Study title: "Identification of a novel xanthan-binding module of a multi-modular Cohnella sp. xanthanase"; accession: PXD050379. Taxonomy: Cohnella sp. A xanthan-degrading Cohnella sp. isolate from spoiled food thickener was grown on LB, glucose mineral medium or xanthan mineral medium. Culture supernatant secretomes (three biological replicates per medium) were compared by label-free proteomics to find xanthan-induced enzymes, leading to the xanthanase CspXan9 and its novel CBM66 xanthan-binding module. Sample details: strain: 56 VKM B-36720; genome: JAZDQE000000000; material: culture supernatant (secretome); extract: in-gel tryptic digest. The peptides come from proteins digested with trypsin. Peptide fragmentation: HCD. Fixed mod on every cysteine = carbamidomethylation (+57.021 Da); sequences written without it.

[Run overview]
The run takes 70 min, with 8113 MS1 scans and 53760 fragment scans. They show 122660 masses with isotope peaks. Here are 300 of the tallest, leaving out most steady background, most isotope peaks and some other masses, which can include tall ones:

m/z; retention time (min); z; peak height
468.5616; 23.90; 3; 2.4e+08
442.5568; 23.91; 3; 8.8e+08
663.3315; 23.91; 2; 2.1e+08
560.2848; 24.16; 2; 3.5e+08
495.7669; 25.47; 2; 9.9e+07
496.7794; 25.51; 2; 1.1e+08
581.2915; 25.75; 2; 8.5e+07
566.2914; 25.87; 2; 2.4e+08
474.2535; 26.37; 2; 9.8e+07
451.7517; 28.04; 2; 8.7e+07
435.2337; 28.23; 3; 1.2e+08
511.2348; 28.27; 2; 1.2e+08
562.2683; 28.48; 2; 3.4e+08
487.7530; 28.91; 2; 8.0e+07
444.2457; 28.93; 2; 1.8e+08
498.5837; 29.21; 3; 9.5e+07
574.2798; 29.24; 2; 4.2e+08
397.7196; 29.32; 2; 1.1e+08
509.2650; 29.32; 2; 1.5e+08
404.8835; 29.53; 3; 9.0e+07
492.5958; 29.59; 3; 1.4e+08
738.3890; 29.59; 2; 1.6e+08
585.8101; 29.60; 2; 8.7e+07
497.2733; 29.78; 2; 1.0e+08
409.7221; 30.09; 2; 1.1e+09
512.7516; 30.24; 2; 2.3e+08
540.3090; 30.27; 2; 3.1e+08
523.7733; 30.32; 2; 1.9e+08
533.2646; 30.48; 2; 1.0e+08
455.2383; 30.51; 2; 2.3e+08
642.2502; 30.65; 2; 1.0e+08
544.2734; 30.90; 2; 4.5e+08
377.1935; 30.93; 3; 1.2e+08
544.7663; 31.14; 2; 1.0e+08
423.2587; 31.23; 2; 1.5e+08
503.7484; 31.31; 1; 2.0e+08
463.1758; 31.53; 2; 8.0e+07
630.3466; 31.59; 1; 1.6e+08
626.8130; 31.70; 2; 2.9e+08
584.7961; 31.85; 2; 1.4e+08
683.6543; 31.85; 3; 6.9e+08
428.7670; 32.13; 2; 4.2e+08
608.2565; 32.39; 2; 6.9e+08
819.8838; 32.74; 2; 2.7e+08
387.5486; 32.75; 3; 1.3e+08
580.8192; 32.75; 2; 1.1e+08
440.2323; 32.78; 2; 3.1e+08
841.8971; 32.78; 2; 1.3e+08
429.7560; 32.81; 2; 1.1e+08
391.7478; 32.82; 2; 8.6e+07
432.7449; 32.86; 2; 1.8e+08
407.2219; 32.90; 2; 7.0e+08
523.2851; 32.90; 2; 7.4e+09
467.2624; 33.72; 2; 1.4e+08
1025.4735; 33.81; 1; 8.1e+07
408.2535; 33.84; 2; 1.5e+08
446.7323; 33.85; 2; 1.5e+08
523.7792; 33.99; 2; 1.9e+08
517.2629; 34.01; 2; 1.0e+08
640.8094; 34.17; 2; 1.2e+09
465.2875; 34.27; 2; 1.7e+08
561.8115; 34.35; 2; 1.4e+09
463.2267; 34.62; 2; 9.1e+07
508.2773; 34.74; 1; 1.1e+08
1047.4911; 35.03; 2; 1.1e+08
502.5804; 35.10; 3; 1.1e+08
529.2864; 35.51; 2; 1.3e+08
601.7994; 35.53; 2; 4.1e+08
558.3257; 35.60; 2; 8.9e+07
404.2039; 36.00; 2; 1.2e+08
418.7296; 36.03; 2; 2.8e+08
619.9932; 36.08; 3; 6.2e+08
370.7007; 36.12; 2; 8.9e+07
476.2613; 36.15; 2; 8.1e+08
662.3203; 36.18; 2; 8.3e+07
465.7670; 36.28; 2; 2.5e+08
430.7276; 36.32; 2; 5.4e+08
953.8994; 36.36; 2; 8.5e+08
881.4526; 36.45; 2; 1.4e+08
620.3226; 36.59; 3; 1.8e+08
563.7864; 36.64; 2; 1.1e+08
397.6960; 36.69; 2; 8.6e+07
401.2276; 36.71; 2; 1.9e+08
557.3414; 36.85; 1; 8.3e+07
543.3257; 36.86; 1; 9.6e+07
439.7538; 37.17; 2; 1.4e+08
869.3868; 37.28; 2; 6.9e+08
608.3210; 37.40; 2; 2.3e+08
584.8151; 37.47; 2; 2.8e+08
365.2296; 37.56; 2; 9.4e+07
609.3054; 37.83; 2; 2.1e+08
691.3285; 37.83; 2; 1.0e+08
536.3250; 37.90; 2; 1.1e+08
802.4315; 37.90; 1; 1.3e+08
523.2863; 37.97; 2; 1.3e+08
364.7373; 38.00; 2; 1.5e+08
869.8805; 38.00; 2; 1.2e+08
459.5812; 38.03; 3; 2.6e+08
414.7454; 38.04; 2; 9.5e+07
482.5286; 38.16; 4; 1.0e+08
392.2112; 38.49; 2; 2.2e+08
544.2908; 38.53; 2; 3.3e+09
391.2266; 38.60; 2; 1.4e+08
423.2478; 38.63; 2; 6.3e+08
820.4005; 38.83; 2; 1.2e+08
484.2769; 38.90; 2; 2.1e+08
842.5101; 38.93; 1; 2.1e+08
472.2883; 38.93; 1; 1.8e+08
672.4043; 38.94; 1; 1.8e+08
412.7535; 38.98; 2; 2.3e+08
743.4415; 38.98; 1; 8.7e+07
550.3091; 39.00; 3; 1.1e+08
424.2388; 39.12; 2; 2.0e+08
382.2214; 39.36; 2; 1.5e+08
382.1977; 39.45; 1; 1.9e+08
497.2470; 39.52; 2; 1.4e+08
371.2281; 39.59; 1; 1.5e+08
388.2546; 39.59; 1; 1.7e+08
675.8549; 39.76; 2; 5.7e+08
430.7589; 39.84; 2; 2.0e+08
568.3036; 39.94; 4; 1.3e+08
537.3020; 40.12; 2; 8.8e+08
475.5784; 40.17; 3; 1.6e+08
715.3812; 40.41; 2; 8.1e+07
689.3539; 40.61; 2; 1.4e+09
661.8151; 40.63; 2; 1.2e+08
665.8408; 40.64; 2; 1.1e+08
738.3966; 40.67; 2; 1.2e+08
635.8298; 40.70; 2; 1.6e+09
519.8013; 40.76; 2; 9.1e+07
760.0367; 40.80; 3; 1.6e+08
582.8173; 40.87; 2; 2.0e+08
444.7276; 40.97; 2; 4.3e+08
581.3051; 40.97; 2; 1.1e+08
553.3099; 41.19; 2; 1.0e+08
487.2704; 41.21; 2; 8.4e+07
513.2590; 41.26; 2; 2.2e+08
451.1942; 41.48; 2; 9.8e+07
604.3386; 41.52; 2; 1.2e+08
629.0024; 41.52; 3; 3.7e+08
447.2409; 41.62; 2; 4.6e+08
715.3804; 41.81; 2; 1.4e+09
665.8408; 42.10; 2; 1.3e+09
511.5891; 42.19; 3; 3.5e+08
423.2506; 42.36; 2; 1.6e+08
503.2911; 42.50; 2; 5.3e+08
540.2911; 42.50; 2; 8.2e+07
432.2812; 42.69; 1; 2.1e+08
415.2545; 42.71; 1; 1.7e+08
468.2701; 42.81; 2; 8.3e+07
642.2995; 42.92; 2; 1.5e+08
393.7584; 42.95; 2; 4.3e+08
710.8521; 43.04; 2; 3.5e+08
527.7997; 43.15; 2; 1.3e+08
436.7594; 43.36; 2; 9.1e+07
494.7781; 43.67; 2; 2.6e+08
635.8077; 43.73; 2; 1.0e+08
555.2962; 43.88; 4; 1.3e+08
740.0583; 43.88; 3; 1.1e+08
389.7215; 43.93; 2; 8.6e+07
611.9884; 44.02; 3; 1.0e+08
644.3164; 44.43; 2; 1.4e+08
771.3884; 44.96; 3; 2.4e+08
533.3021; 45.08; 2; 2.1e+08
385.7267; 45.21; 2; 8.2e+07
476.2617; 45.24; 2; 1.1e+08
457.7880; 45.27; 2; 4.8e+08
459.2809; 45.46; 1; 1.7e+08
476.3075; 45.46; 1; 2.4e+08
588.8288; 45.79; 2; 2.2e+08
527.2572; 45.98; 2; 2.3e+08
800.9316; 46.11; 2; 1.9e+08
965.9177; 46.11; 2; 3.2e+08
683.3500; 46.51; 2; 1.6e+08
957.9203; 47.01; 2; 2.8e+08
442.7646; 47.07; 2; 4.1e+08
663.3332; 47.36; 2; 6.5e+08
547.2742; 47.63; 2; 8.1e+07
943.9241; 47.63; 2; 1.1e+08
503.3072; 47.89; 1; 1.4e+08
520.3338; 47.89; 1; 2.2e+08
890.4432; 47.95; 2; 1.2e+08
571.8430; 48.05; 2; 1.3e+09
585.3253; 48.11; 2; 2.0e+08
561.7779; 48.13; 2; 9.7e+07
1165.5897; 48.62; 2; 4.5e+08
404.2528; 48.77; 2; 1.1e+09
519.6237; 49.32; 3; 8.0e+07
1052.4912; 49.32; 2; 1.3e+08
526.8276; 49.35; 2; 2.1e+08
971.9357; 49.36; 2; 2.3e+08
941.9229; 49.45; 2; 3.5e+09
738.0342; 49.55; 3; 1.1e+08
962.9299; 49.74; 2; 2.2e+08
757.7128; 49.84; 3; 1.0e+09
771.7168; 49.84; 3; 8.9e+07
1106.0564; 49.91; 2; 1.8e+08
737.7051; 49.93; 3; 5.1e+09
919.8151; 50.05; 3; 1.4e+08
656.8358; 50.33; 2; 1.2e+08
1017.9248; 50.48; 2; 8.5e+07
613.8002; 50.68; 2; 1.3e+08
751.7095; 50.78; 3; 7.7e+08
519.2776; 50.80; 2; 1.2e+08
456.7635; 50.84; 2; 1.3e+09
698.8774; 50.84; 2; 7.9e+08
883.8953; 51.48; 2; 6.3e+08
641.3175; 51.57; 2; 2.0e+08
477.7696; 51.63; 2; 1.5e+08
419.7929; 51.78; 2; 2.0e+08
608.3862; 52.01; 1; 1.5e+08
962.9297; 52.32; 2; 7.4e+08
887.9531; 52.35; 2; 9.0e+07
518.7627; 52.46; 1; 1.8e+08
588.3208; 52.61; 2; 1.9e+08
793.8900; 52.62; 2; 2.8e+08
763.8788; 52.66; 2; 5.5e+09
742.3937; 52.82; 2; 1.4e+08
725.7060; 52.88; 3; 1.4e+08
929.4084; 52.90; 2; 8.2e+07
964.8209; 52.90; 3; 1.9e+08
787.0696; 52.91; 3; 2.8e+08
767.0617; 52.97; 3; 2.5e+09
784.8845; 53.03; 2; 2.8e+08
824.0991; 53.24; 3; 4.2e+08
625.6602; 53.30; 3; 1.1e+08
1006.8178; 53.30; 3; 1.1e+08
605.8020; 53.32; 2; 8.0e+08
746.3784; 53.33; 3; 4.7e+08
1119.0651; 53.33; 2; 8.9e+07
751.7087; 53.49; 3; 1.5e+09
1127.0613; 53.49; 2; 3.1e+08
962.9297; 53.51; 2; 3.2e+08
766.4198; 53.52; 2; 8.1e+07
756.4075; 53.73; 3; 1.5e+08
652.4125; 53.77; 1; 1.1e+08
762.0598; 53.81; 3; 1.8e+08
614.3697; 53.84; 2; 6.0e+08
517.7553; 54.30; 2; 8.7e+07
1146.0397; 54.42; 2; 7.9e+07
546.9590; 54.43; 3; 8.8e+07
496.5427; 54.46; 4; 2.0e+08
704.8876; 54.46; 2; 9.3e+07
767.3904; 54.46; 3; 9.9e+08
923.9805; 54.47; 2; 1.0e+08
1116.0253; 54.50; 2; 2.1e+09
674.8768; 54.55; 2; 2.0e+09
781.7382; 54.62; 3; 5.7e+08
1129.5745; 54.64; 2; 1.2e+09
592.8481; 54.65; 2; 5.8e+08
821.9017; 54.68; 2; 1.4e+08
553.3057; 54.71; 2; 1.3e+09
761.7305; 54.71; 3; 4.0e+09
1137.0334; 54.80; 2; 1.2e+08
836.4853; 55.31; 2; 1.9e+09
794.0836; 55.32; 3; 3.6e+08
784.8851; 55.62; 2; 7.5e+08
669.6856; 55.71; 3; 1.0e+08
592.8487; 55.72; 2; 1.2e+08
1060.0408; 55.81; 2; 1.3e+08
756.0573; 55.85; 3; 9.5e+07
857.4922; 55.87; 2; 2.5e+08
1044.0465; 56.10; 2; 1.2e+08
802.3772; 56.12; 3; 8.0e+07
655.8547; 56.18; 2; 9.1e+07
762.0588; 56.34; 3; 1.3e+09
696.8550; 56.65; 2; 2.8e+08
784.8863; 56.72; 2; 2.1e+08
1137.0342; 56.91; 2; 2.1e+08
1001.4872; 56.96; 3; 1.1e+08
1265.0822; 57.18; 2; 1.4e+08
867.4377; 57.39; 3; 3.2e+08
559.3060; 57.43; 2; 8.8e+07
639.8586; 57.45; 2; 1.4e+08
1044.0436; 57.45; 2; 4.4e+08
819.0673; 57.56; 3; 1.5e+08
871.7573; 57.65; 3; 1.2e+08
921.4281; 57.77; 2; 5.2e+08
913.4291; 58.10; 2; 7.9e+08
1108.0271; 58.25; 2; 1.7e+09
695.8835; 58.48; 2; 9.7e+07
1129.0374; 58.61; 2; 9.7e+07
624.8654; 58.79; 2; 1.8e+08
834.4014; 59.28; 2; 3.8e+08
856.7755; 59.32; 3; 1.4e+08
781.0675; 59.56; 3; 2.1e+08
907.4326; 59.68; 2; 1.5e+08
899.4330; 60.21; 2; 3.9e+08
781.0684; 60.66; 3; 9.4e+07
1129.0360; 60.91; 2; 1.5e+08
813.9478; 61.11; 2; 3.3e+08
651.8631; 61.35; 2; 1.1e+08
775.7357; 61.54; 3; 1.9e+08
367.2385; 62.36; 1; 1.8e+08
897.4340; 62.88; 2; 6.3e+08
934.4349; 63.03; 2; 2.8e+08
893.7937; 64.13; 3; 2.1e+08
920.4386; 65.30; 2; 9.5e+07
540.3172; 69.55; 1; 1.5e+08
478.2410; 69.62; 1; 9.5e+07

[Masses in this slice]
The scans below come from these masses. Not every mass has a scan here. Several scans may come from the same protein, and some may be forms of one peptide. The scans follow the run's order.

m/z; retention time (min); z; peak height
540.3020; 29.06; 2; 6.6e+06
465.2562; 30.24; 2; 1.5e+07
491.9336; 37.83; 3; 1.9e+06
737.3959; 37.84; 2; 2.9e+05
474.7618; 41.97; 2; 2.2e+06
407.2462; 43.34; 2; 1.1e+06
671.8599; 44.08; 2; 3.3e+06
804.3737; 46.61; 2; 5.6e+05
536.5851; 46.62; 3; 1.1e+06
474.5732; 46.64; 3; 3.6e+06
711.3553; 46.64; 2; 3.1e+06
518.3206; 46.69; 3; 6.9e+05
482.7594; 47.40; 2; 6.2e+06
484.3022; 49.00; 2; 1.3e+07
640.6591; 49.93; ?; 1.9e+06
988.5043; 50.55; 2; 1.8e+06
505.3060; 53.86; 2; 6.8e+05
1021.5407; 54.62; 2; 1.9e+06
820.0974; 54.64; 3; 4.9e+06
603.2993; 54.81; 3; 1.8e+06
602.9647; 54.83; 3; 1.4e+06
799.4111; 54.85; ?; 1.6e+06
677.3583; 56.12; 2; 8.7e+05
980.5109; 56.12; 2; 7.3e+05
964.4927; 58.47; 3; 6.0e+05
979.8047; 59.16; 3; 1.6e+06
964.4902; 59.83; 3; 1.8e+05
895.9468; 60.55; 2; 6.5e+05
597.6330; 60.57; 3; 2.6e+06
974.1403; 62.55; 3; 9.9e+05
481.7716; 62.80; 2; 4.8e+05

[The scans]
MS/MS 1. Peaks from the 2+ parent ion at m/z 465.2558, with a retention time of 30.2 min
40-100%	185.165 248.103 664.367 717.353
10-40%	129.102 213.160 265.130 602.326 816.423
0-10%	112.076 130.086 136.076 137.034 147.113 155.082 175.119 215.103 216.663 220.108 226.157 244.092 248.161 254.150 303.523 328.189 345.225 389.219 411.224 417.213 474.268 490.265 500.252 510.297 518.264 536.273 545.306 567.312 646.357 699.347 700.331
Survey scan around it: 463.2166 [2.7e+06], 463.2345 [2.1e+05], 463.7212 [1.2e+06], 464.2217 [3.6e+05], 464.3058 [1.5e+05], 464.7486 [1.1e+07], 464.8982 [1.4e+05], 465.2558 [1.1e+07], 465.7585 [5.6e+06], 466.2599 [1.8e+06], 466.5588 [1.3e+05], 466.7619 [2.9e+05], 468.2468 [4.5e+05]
Peptide call: IVDGAEAVR (99%)
Assignments: 175.119 y1, 185.165 a2, 213.160 b2, 215.103 int. VD, 244.092 int. DGA, 328.189 b3, 345.225 y3, 474.268 y4, 545.306 y5, 602.326 y6, 699.347 y7-H2O, 700.331 y7-NH3, 717.353 y7, 816.423 y8

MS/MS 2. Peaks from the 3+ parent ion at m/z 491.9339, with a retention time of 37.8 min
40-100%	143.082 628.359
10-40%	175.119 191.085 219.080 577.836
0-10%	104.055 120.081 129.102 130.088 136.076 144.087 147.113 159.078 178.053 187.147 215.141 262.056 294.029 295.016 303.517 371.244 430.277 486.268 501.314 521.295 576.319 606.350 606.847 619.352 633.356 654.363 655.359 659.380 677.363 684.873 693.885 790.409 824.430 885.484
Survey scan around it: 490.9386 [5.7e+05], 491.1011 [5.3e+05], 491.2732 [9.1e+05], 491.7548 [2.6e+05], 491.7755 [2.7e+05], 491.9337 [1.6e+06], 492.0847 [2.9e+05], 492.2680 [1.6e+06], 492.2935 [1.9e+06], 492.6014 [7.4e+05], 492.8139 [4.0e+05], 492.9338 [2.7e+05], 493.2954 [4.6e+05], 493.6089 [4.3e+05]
Peptide call: SMTLRPEGTAGVVR (99%)
Assignments: 104.055 immonium M, 159.078 int. GT, 175.119 y1, 191.085 a2, 215.141 int. TL, 219.080 b2, 430.277 y4, 501.314 y5, 521.295 y10^2, 577.836 y11^2, 619.352 y12-H2O^2, 628.359 y12^2, 659.380 y7, 684.873 y13-H2O^2, 693.885 y13^2, 885.484 y9

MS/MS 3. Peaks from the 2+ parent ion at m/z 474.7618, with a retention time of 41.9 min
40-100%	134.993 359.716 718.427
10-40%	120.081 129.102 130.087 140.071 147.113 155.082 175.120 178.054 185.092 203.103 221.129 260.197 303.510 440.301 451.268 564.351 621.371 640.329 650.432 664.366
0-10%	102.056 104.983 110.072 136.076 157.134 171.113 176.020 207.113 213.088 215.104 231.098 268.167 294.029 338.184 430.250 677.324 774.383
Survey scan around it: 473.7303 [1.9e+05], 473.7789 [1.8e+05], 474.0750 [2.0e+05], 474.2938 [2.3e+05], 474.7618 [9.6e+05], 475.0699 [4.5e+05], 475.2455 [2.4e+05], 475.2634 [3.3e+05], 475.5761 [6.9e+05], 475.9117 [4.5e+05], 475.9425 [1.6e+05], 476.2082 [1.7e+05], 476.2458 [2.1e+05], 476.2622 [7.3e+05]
Peptide call: ETPGLLYR (98%)
Assignments: 102.056 a1, 136.076 immonium Y, 155.082 int. PG, 171.113 int. GL, 175.120 y1, 203.103 a2, 213.088 b2-H2O, 231.098 b2, 268.167 int. PGL, 338.184 y2, 359.716 y6^2, 451.268 y3, 564.351 y4, 621.371 y5, 718.427 y6

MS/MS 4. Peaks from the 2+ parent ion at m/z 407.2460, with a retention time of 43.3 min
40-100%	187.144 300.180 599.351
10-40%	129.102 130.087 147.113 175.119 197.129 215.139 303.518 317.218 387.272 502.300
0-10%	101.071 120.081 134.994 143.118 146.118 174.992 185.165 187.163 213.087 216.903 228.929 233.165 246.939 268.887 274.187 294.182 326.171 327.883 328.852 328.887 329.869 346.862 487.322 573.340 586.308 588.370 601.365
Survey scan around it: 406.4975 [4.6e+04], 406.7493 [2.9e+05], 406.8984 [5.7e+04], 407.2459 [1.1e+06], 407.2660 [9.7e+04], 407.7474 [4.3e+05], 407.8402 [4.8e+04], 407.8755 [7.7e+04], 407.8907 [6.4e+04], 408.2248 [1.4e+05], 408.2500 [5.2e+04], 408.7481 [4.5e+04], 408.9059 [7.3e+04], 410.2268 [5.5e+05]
Peptide call: unassigned

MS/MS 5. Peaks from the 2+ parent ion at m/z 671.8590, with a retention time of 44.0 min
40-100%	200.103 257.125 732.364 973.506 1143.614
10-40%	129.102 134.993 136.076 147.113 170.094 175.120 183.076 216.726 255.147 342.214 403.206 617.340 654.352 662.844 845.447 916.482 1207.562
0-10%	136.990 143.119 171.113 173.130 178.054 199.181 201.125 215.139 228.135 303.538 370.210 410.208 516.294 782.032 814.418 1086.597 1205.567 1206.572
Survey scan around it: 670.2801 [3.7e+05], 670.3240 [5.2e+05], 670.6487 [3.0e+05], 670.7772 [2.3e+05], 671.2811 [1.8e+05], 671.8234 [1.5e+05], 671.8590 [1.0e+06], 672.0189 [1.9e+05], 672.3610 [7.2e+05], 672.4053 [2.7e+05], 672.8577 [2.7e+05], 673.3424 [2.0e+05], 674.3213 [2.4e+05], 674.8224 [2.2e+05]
Peptide call: AQGIGAIDTIGGGGR (99%)
Assignments: 143.119 int. GI-CO, 171.113 int. GI, 175.120 y1, 183.076 b2-NH3, 200.103 b2, 215.139 int. TI, 228.135 int. GIG, 257.125 b3, 342.214 a4, 370.210 b4, 403.206 y5, 410.208 b5-NH3, 516.294 y6, 617.340 y7, 662.844 parent-H2O^2, 732.364 y8, 845.447 y9, 916.482 y10, 973.506 y11, 1086.597 y12, 1143.614 y13

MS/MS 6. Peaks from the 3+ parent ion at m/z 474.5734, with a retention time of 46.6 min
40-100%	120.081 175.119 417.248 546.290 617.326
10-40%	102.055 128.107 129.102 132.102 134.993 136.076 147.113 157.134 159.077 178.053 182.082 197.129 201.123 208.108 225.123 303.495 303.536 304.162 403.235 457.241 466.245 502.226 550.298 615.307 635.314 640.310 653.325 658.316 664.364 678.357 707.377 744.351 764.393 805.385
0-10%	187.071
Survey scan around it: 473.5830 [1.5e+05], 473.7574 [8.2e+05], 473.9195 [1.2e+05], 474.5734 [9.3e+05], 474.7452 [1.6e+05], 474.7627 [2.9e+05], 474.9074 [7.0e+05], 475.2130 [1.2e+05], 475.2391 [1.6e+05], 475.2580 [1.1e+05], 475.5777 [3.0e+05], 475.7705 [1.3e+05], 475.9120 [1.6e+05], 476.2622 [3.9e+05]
Peptide call: DADRLSFAEIER (99%)
Assignments: 102.055 immonium E, 120.081 immonium F, 159.077 a2, 175.119 y1, 187.071 b2, 201.123 int. LS, 304.162 y2, 417.248 y3, 546.290 y4, 617.326 y5, 640.310 b6-H2O, 658.316 b6, 764.393 y6, 805.385 b7

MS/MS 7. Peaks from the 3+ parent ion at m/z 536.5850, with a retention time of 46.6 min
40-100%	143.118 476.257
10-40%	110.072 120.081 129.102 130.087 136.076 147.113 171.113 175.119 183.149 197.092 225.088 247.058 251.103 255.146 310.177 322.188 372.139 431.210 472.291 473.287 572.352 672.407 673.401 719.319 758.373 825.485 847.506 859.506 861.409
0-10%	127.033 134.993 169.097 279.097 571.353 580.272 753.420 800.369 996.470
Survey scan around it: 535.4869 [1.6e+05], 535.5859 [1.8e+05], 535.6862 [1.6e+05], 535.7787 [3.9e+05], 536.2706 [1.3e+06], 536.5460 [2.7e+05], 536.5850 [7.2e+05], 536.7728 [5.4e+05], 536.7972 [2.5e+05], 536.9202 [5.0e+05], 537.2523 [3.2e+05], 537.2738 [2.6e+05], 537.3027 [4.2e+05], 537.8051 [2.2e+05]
Peptide call: GLDYYTHTAFEYK (99%)
Assignments: 110.072 immonium H, 120.081 immonium F, 129.102 y1-H2O, 130.087 y1-NH3, 136.076 immonium Y, 143.118 a2, 147.113 y1, 171.113 b2, 310.177 y2, 580.272 y9^2, 719.319 y11^2, 758.373 y6, 996.470 y8

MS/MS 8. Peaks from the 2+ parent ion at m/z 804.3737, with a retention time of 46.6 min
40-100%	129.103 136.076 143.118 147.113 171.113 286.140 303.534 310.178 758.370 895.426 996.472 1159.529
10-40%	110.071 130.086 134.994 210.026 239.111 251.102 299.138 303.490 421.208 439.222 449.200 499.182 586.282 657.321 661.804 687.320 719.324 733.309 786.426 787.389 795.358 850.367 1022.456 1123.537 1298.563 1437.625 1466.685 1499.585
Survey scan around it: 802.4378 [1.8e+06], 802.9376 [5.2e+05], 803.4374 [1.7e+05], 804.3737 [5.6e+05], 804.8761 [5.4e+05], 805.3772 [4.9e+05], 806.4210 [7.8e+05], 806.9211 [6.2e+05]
The same neutral mass as scan 7, at another charge and at about the same time. The peaks in common include that scan's b2, y1, y2, y6, y8 and y11^2.
Peptide call: GLDYYTHTAFEYK (99%)
Assignments: 110.071 immonium H, 129.103 y1-H2O, 130.086 y1-NH3, 136.076 immonium Y, 143.118 a2, 147.113 y1, 171.113 b2, 239.111 int. TH, 286.140 b3, 310.178 y2, 421.208 y3-H2O, 439.222 y3, 449.200 b4, 586.282 y4, 657.321 y5, 661.804 y10^2, 719.324 y11^2, 758.370 y6, 795.358 parent-H2O^2, 850.367 b7, 895.426 y7, 996.472 y8, 1022.456 b9, 1159.529 y9, 1298.563 b11, 1437.625 y11

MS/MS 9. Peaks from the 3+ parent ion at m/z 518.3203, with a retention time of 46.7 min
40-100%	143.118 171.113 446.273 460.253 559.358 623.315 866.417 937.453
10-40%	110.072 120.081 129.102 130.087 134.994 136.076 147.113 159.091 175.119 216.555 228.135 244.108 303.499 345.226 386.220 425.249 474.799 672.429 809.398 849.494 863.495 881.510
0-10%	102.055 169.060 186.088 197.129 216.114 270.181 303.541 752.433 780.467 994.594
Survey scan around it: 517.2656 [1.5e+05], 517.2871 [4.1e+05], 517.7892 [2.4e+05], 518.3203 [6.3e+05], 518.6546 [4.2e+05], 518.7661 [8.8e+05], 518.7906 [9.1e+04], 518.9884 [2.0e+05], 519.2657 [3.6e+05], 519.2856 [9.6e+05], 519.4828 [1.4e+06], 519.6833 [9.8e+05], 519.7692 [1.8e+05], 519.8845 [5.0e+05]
Peptide call: AVVKPVEGTILTVAR (99%)
Assignments: 102.055 immonium E, 143.118 a2, 171.113 b2, 175.119 y1, 270.181 b3, 345.226 y3, 446.273 y4, 559.358 y5, 780.467 b8, 863.495 b9-H2O, 881.510 b9, 994.594 b10

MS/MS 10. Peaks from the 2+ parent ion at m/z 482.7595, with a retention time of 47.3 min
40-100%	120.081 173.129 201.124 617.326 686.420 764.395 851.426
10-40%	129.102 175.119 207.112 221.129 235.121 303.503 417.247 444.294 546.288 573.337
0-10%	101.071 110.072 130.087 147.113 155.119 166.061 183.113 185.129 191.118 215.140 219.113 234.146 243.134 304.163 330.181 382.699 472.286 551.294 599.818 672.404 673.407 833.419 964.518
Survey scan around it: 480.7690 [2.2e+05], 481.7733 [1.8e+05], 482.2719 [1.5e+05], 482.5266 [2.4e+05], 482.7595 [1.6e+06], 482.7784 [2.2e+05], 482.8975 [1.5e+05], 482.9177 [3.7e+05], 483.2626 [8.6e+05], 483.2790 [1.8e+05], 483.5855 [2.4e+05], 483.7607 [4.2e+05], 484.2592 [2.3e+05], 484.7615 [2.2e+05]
Compared with scan 6, the neutral mass is about 457.19 Da lighter. Shared peaks include that scan's y1, y2, y3, y4, y5 and y6. Shifted by that mass: scan 6's b6 to 201.124 (b2 here).
Peptide call: LSFAEIER (99%)
Assignments: 120.081 immonium F, 173.129 a2, 175.119 y1, 183.113 b2-H2O, 191.118 int. FA-CO, 201.124 b2, 215.140 int. EI-CO, 219.113 int. FA, 243.134 int. EI, 304.163 y2, 330.181 b3-H2O, 382.699 y6^2, 417.247 y3, 546.288 y4, 617.326 y5, 764.395 y6, 833.419 y7-H2O, 851.426 y7, 964.518 parent

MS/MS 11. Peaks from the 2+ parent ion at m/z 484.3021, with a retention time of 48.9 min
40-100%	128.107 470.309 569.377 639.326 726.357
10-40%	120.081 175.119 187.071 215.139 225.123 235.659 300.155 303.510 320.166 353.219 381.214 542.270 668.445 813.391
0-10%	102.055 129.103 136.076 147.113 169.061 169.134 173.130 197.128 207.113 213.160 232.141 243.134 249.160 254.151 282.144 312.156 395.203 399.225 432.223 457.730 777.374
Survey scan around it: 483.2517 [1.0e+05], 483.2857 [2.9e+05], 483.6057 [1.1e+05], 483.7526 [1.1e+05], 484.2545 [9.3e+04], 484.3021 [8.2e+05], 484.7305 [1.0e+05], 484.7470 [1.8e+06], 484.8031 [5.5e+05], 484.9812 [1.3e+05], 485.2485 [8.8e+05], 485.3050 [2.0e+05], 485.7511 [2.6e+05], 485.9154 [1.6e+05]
Peptide call: EGLVVPVVR (99%)
Assignments: 102.055 a1, 169.061 b2-H2O, 169.134 int. VP-CO, 175.119 y1, 187.071 b2, 197.128 int. VP, 213.160 int. LV, 235.659 y4^2, 282.144 b3-H2O, 300.155 b3, 381.214 b4-H2O, 399.225 b4, 470.309 y4, 569.377 y5, 668.445 y6

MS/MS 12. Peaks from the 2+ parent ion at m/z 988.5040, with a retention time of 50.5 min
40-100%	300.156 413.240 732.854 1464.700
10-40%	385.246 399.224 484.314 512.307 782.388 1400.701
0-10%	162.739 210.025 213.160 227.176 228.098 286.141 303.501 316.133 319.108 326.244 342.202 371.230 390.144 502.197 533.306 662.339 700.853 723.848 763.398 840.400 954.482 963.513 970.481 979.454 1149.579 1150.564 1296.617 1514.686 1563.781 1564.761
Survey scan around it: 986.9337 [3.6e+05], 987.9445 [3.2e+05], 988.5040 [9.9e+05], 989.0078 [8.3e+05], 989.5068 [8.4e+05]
Peptide call: ADILVPAM[Oxidation]GESITEGTISR (99%)
Assignments: 213.160 int. LV, 227.176 int. IL, 300.156 b3, 316.133 int. PAM[Oxidation], 326.244 int. ILV, 342.202 int. DIL, 385.246 a4, 413.240 b4, 484.314 a5, 502.197 int. PAM[Oxidation]GE, 512.307 b5, 533.306 y5, 662.339 y6, 700.853 y14-CH4SO^2, 723.848 y14-H2O^2, 732.854 y14^2, 763.398 y7, 782.388 y15^2, 963.513 y9, 1149.579 y11, 1296.617 y12, 1400.701 y14-CH4SO, 1464.700 y14, 1563.781 y15

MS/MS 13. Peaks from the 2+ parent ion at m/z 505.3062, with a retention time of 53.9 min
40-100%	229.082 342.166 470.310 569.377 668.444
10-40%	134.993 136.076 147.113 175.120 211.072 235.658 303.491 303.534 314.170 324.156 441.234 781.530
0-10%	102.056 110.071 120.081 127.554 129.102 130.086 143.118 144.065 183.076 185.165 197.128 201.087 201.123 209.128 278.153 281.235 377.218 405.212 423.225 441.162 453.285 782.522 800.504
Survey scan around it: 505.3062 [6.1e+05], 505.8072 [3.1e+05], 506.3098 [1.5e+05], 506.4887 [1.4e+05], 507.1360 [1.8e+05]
Compared with scan 11, this peptide measures about 42.01 Da heavier. Shared peaks include scan 11's y1, y4, y4^2, y5 and y6. Moved by the same mass: that scan's b2 to 229.082, b3 to 342.166, b4 to 441.234.
Peptide call: [Acetyl]-EGLVVPVVR (75%)
Assignments: 102.056 immonium E, 144.065 a1, 175.120 y1, 197.128 int. VP, 201.087 a2, 211.072 b2-H2O, 229.082 b2, 235.658 y4^2, 314.170 a3, 324.156 b3-H2O, 342.166 b3, 423.225 b4-H2O, 441.234 b4, 453.285 y4-NH3, 470.310 y4, 569.377 y5, 668.444 y6, 781.530 y7

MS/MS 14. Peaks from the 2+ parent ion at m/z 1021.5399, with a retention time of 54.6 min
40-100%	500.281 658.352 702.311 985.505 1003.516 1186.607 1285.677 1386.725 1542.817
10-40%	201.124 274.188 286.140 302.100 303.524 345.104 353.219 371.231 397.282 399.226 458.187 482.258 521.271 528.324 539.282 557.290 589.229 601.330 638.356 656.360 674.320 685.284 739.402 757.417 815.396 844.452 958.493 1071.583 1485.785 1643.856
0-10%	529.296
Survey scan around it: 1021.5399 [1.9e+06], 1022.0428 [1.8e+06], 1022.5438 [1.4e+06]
Peptide call: EVGLTGVTVDINSVGTPEVR (99%)
Assignments: 201.124 a2, 274.188 y2, 286.140 b3, 371.231 a4, 399.226 b4, 482.258 b5-H2O, 500.281 b5, 529.296 a6, 539.282 b6-H2O, 557.290 b6, 601.330 y5, 638.356 b7-H2O, 656.360 b7, 658.352 y6, 739.402 b8-H2O, 757.417 b8, 844.452 y8, 958.493 y9, 1071.583 y10, 1186.607 y11, 1285.677 b13, 1386.725 y13, 1485.785 y14, 1542.817 b16, 1643.856 y16

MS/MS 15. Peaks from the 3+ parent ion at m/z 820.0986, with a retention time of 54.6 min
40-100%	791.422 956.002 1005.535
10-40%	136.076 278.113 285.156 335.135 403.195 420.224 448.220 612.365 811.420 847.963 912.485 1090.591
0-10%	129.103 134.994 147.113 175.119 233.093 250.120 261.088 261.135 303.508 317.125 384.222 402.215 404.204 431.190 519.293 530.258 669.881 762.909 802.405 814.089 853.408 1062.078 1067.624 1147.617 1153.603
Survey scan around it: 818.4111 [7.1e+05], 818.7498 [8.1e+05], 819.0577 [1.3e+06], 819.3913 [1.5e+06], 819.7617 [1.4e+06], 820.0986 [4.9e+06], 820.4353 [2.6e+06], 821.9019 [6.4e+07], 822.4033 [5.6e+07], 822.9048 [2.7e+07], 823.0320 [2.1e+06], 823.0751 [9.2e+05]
Peptide call: YNGLVSQ[Deamidated]IGGEDRPGVGLGLGLER via the M+1 peak (90%)
Assignments: 136.076 immonium Y, 175.119 y1, 250.120 a2, 261.088 b2-NH3, 278.113 b2, 285.156 int. NGL, 317.125 b3-H2O, 335.135 b3, 384.222 int. NGLV, 420.224 a4, 431.190 b4-NH3, 448.220 b4, 530.258 b5-NH3, 612.365 y12^2, 669.881 y13^2, 762.909 y15^2, 791.422 y16^2, 814.089 parent-NH3^3, 847.963 y17^2, 912.485 y18^2, 956.002 y19^2, 1005.535 y20^2, 1062.078 y21^2, 1067.624 y11, 1090.591 y22^2, 1147.617 y23^2

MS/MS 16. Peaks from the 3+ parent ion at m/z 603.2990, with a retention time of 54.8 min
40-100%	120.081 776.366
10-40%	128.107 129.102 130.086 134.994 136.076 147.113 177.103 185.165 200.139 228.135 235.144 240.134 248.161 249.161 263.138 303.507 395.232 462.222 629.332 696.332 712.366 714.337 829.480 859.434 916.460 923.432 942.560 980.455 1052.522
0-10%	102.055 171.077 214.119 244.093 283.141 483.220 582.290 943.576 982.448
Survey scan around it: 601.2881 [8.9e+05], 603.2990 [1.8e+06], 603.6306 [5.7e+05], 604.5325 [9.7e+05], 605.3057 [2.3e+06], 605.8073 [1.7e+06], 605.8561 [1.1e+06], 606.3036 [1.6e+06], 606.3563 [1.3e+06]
Peptide call: EKNEVNLGFM[Oxidation]SFFTK via the M+1 peak (99%)
Assignments: 102.055 a1, 120.081 immonium F, 129.102 y1-H2O, 130.086 y1-NH3, 147.113 y1, 200.139 int. NL-CO, 214.119 int. VN, 228.135 int. NL, 240.134 b2-H2O, 244.093 int. NE, 248.161 y2, 263.138 y4-NH3^2, 395.232 y3, 462.222 y7^2, 483.220 b4-H2O, 582.290 b5-H2O, 629.332 y5, 696.332 b6-H2O, 712.366 y6-CH4SO, 714.337 b6, 776.366 y6, 859.434 y7-CH4SO, 916.460 y8-CH4SO, 923.432 y7, 980.455 y8

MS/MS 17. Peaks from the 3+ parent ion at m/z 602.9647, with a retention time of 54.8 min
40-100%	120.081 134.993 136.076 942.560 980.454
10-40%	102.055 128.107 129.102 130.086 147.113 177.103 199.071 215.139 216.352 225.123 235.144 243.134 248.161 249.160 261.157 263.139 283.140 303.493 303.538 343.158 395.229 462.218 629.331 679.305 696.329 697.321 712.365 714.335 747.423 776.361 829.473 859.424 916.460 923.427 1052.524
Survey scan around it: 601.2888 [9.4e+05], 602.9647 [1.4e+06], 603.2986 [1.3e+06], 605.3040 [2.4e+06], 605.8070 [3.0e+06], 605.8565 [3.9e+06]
Peptide call: EKNEVNLGFM[Oxidation]SFFTK (99%)
Assignments: 102.055 a1, 120.081 immonium F, 129.102 y1-H2O, 130.086 y1-NH3, 147.113 y1, 248.161 y2, 263.139 y4-NH3^2, 343.158 int. NEV, 395.229 y3, 462.218 y7^2, 629.331 y5, 696.329 b6-H2O, 697.321 b6-NH3, 712.365 y6-CH4SO, 714.335 b6, 776.361 y6, 916.460 y8-CH4SO, 923.427 y7, 980.454 y8

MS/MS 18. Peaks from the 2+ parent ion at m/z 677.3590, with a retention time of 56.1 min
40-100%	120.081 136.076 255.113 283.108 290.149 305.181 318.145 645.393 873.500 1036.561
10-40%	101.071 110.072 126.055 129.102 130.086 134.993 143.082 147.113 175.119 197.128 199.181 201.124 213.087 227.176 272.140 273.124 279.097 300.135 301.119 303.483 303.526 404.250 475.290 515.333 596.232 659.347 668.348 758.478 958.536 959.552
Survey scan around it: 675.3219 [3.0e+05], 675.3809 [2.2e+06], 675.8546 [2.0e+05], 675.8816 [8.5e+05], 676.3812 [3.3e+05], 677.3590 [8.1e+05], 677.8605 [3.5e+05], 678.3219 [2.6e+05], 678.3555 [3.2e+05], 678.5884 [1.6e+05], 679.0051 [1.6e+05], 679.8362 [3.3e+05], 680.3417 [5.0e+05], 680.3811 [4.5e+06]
Peptide call: [Acetyl]-QFYDIGIAVSAK (80%)
Assignments: 101.071 immonium Q, 120.081 immonium F, 129.102 y1-H2O, 130.086 y1-NH3, 136.076 immonium Y, 143.082 a1, 147.113 y1, 201.124 y2-NH3, 279.097 int. YD, 290.149 a2, 300.135 b2-H2O, 301.119 b2-NH3, 305.181 y3, 318.145 b2, 404.250 y4, 475.290 y5, 596.232 b4, 645.393 y7, 668.348 parent-H2O^2, 758.478 y8, 873.500 y9, 1036.561 y10

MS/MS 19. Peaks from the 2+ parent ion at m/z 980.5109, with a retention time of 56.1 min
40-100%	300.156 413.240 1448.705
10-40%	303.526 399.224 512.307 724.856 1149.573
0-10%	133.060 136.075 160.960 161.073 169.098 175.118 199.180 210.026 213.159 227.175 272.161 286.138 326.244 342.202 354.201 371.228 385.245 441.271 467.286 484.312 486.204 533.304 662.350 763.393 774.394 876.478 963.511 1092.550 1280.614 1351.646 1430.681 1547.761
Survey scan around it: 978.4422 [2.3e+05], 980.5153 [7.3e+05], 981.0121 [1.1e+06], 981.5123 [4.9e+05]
Compared with scan 12, the neutral mass is about 15.99 Da lighter. The peaks in common include scan 12's b3, b4, b5, y5, y6, y7, y9 and y11. Moved by the same mass, divided by the ion's charge: that scan's y12 to 1280.614, y14 to 1448.705, y14^2 to 724.856, y15 to 1547.761, y15^2 to 774.394.
Peptide call: ADILVPAMGESITEGTISR (99%)
Assignments: 169.098 int. PA, 175.118 y1, 199.180 int. IL-CO, 213.159 int. LV, 227.175 int. IL, 272.161 a3, 300.156 b3, 326.244 int. ILV, 342.202 int. DIL, 385.245 a4, 413.240 b4, 441.271 int. DILV, 484.312 a5, 486.204 int. PAMGE, 512.307 b5, 533.304 y5, 662.350 y6, 724.856 y14^2, 763.393 y7, 774.394 y15^2, 876.478 y8, 963.511 y9, 1092.550 y10, 1149.573 y11, 1280.614 y12, 1351.646 y13, 1430.681 y14-H2O, 1448.705 y14, 1547.761 y15

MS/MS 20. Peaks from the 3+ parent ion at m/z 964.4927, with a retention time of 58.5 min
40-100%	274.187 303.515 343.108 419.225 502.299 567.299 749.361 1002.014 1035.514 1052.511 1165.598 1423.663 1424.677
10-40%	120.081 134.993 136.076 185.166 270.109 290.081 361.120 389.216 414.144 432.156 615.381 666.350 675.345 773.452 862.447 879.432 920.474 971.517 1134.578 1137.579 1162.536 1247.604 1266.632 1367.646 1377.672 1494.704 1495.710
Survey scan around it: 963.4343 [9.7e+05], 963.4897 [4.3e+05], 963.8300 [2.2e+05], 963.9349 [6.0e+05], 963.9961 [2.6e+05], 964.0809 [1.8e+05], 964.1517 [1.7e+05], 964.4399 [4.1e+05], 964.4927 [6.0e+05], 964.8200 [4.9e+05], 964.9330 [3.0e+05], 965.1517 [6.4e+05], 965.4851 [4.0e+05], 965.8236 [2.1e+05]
Peptide call: LVEAQHTAAMLTTFNEVDM[Oxidation]SAILDVR (90%)
Assignments: 120.081 immonium F, 185.166 a2, 274.187 y2, 389.216 y3, 502.299 y4, 615.381 y5, 675.345 b13-H2O^2, 749.361 b14-NH3^2, 773.452 y7, 879.432 b16^2, 920.474 y8, 971.517 y9-CH4SO, 1035.514 y9, 1052.511 b10, 1134.578 y10, 1165.598 b11, 1266.632 b12, 1377.672 y12

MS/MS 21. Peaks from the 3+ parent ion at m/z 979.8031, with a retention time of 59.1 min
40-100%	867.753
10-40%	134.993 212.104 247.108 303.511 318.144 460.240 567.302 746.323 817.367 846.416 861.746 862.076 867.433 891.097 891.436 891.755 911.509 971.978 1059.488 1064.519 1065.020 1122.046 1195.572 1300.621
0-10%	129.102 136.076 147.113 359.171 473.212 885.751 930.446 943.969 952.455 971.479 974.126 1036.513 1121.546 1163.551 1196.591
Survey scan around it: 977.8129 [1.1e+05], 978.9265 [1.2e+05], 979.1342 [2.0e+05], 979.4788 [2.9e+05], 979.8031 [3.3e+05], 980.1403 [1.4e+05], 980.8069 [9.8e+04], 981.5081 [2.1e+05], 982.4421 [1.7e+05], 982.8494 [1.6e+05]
Peptide call: YTAPNFNGQGSEAAIELLELAHEGM[Oxidation]TR via the M+2 peak (60%) / YTAPNFN[Deamidated]GQGSEAAIELLELAHEGM[Oxidation]TR via the M+1 peak (25%)
Deamidation and a 13C precursor both add about 1 Da.
Assignments for the leading candidate: 136.076 immonium Y, 212.104 y3^2, 247.108 b2-H2O, 318.144 b3-H2O, 359.171 int. PNF, 473.212 int. PNFN, 746.323 y6, 817.367 y7, 891.097 y25^3, 891.436 y16-NH3^2, 930.446 y8, 971.978 y18^2, 1059.488 y9, 1064.519 y20^2, 1065.020 y20^2 isotope, 1121.546 y21^2, 1122.046 y21^2 isotope, 1300.621 y24^2

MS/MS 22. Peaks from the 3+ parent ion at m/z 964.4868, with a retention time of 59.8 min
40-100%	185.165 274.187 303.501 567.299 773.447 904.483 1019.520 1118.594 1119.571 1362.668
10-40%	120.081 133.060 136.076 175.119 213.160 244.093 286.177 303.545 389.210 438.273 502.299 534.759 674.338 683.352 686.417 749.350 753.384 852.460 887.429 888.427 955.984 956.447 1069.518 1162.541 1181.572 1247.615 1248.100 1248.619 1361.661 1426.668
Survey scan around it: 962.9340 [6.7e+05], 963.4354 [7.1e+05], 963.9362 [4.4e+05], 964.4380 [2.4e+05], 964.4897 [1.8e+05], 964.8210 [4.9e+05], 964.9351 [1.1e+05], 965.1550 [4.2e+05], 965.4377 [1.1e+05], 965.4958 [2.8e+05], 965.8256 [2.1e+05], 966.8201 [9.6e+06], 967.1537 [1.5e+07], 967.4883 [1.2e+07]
Same precursor as scan 20. A modification may sit on another residue here, which would move the fragments between the two sites. Recurring here: that scan's y2, y3, y4 and y7.
Peptide call: LVEAQHTAAM[Oxidation]LTTFNEVDMSAILDVR (99%)
Assignments: 120.081 immonium F, 175.119 y1, 185.165 a2, 213.160 b2, 244.093 int. NE, 274.187 y2, 389.210 y3, 502.299 y4, 534.759 b10^2, 683.352 b13-H2O^2, 686.417 y6, 773.447 y7, 887.429 b16^2, 904.483 y8, 1019.520 y9, 1118.594 y10, 1247.615 y11, 1248.619 y11 isotope, 1361.661 y12

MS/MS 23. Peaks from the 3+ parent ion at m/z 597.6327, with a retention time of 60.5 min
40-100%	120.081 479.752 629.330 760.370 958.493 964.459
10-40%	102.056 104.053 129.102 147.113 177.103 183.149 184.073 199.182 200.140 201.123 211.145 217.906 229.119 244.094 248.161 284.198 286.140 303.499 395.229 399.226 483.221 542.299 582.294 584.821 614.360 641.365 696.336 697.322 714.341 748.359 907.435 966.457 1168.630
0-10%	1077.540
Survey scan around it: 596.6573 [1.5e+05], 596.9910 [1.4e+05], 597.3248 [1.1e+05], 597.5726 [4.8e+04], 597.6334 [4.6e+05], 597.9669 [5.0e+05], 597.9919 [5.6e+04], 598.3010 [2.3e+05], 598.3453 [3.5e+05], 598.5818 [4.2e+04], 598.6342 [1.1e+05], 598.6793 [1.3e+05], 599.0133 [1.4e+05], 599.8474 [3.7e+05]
Against scan 17, this peptide measures about 16.00 Da lighter. The peaks in common include that scan's b6, y1, y2, y3 and y5. Moved by the same mass: that scan's y6 to 760.370, y7 to 907.435, y8 to 964.459.
Peptide call: EKNEVNLGFMSFFTK (99%)
Assignments: 102.056 a1, 104.053 immonium M, 120.081 immonium F, 129.102 y1-H2O, 147.113 y1, 201.123 int. EV-CO, 229.119 int. EV, 244.094 int. NE, 248.161 y2, 395.229 y3, 483.221 b4-H2O, 542.299 y4, 582.294 b5-H2O, 629.330 y5, 696.336 b6-H2O, 697.322 b6-NH3, 714.341 b6, 760.370 y6, 907.435 y7, 964.459 y8, 1077.540 y9

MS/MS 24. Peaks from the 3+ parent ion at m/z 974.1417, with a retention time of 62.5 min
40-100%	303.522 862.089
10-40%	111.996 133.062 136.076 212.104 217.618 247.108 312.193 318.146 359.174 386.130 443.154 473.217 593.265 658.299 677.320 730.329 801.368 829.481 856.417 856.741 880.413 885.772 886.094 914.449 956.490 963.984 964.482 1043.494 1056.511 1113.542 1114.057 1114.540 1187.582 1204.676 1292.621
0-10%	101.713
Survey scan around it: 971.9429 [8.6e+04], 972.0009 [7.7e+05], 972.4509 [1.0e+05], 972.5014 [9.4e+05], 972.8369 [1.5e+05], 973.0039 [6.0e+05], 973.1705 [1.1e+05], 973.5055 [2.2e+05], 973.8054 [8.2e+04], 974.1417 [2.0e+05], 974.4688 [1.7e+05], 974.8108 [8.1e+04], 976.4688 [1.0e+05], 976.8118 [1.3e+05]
Peptide call: YTAPNFNGQGSEAAIELLELAHEGMTR via the M+1 peak (90%)
Assignments: 136.076 immonium Y, 247.108 b2-H2O, 318.146 b3-H2O, 473.217 int. PNFN, 593.265 y5, 730.329 y6, 801.368 y7, 862.089 y24^3, 914.449 y8, 963.984 y18^2, 964.482 y18^2 isotope, 1043.494 y9, 1056.511 y20^2, 1113.542 y21^2, 1292.621 y24^2

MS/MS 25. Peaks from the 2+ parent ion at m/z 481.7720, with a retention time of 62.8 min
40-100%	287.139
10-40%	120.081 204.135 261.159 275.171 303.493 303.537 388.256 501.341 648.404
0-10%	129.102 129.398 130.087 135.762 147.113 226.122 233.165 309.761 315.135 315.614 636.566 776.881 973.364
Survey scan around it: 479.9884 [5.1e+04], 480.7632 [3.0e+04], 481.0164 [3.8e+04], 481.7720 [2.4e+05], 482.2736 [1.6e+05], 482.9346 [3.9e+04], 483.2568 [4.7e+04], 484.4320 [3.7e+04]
Peptide call: DAQLFIQK (80%)
Assignments: 120.081 immonium F, 129.102 y1-H2O, 130.087 y1-NH3, 147.113 y1, 233.165 int. LF-CO, 261.159 int. LF, 275.171 y2, 287.139 a3, 388.256 y3, 648.404 y5

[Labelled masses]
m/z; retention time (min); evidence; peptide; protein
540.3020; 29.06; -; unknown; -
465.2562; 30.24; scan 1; IVDGAEAVR; odhB
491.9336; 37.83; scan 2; SMTLRPEGTAGVVR; hisS
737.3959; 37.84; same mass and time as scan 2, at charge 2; SMTLRPEGTAGVVR; hisS
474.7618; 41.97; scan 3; ETPGLLYR; hisS
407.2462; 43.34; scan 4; unknown; -
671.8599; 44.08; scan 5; AQGIGAIDTIGGGGR; hisS
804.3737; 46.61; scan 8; GLDYYTHTAFEYK; hisS
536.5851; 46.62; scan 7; GLDYYTHTAFEYK; hisS
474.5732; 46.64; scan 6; DADRLSFAEIER; odhB
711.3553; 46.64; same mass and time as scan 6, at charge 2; DADRLSFAEIER; odhB
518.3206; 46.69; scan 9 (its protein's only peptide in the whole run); AVVKPVEGTILTVAR; DAK2 domain-containing protein (A0ABT6TKG0) (rests on one peptide)
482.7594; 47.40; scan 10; LSFAEIER; odhB
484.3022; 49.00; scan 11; EGLVVPVVR; odhB
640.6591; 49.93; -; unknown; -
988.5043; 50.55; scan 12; ADILVPAM[Oxidation]GESITEGTISR; odhB
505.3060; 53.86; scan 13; [Acetyl]-EGLVVPVVR (uncertain); odhB, if the peptide is right
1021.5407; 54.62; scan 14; EVGLTGVTVDINSVGTPEVR; hisS
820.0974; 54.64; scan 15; YNGLVSQ[Deamidated]IGGEDRPGVGLGLGLER via the M+1 peak; hisS
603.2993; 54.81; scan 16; EKNEVNLGFM[Oxidation]SFFTK via the M+1 peak; odhB
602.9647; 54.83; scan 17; EKNEVNLGFM[Oxidation]SFFTK; odhB
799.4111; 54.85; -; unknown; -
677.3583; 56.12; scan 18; [Acetyl]-QFYDIGIAVSAK (uncertain); odhB, if the peptide is right
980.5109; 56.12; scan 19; ADILVPAMGESITEGTISR; odhB
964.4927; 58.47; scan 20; LVEAQHTAAMLTTFNEVDM[Oxidation]SAILDVR; odhB
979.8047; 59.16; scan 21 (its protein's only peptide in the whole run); YTAPNFNGQGSEAAIELLELAHEGM[Oxidation]TR via the M+2 peak (uncertain); Phage tail protein (A0ABT6TFP2) (rests on one peptide)
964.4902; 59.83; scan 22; LVEAQHTAAM[Oxidation]LTTFNEVDMSAILDVR; odhB
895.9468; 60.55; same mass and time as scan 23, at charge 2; EKNEVNLGFMSFFTK; odhB
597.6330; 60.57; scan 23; EKNEVNLGFMSFFTK; odhB
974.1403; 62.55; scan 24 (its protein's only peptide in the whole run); YTAPNFNGQGSEAAIELLELAHEGMTR via the M+1 peak; Phage tail protein (A0ABT6TFP2) (rests on one peptide)
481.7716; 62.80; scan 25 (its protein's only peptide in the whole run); DAQLFIQK (uncertain); CAT of Bos taurus, a contaminant, if the peptide is right (rests on one peptide)

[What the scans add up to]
- Scans 1, 6, 10, 11, 12, 16, 17, 19, 20, 22 and 23: 7 peptides of Dihydrolipoyllysine-residue succinyltransferase component of 2-oxoglutarate dehydrogenase complex (odhB, A0ABT6TBZ3, Cohnella hashimotonis). These scans cover residues 2-20, 205-230, 239-253, 290-310 and 393-401 of its 420 residues. Scans 13 and 18 may belong here too.
- Scans 2, 3, 5, 7, 8, 14 and 15: 6 peptides of Histidine--tRNA ligase (hisS, A0ABT6TGG7, Cohnella hashimotonis). These scans cover residues 75-88, 153-172, 256-307 and 339-346 of its 426 residues.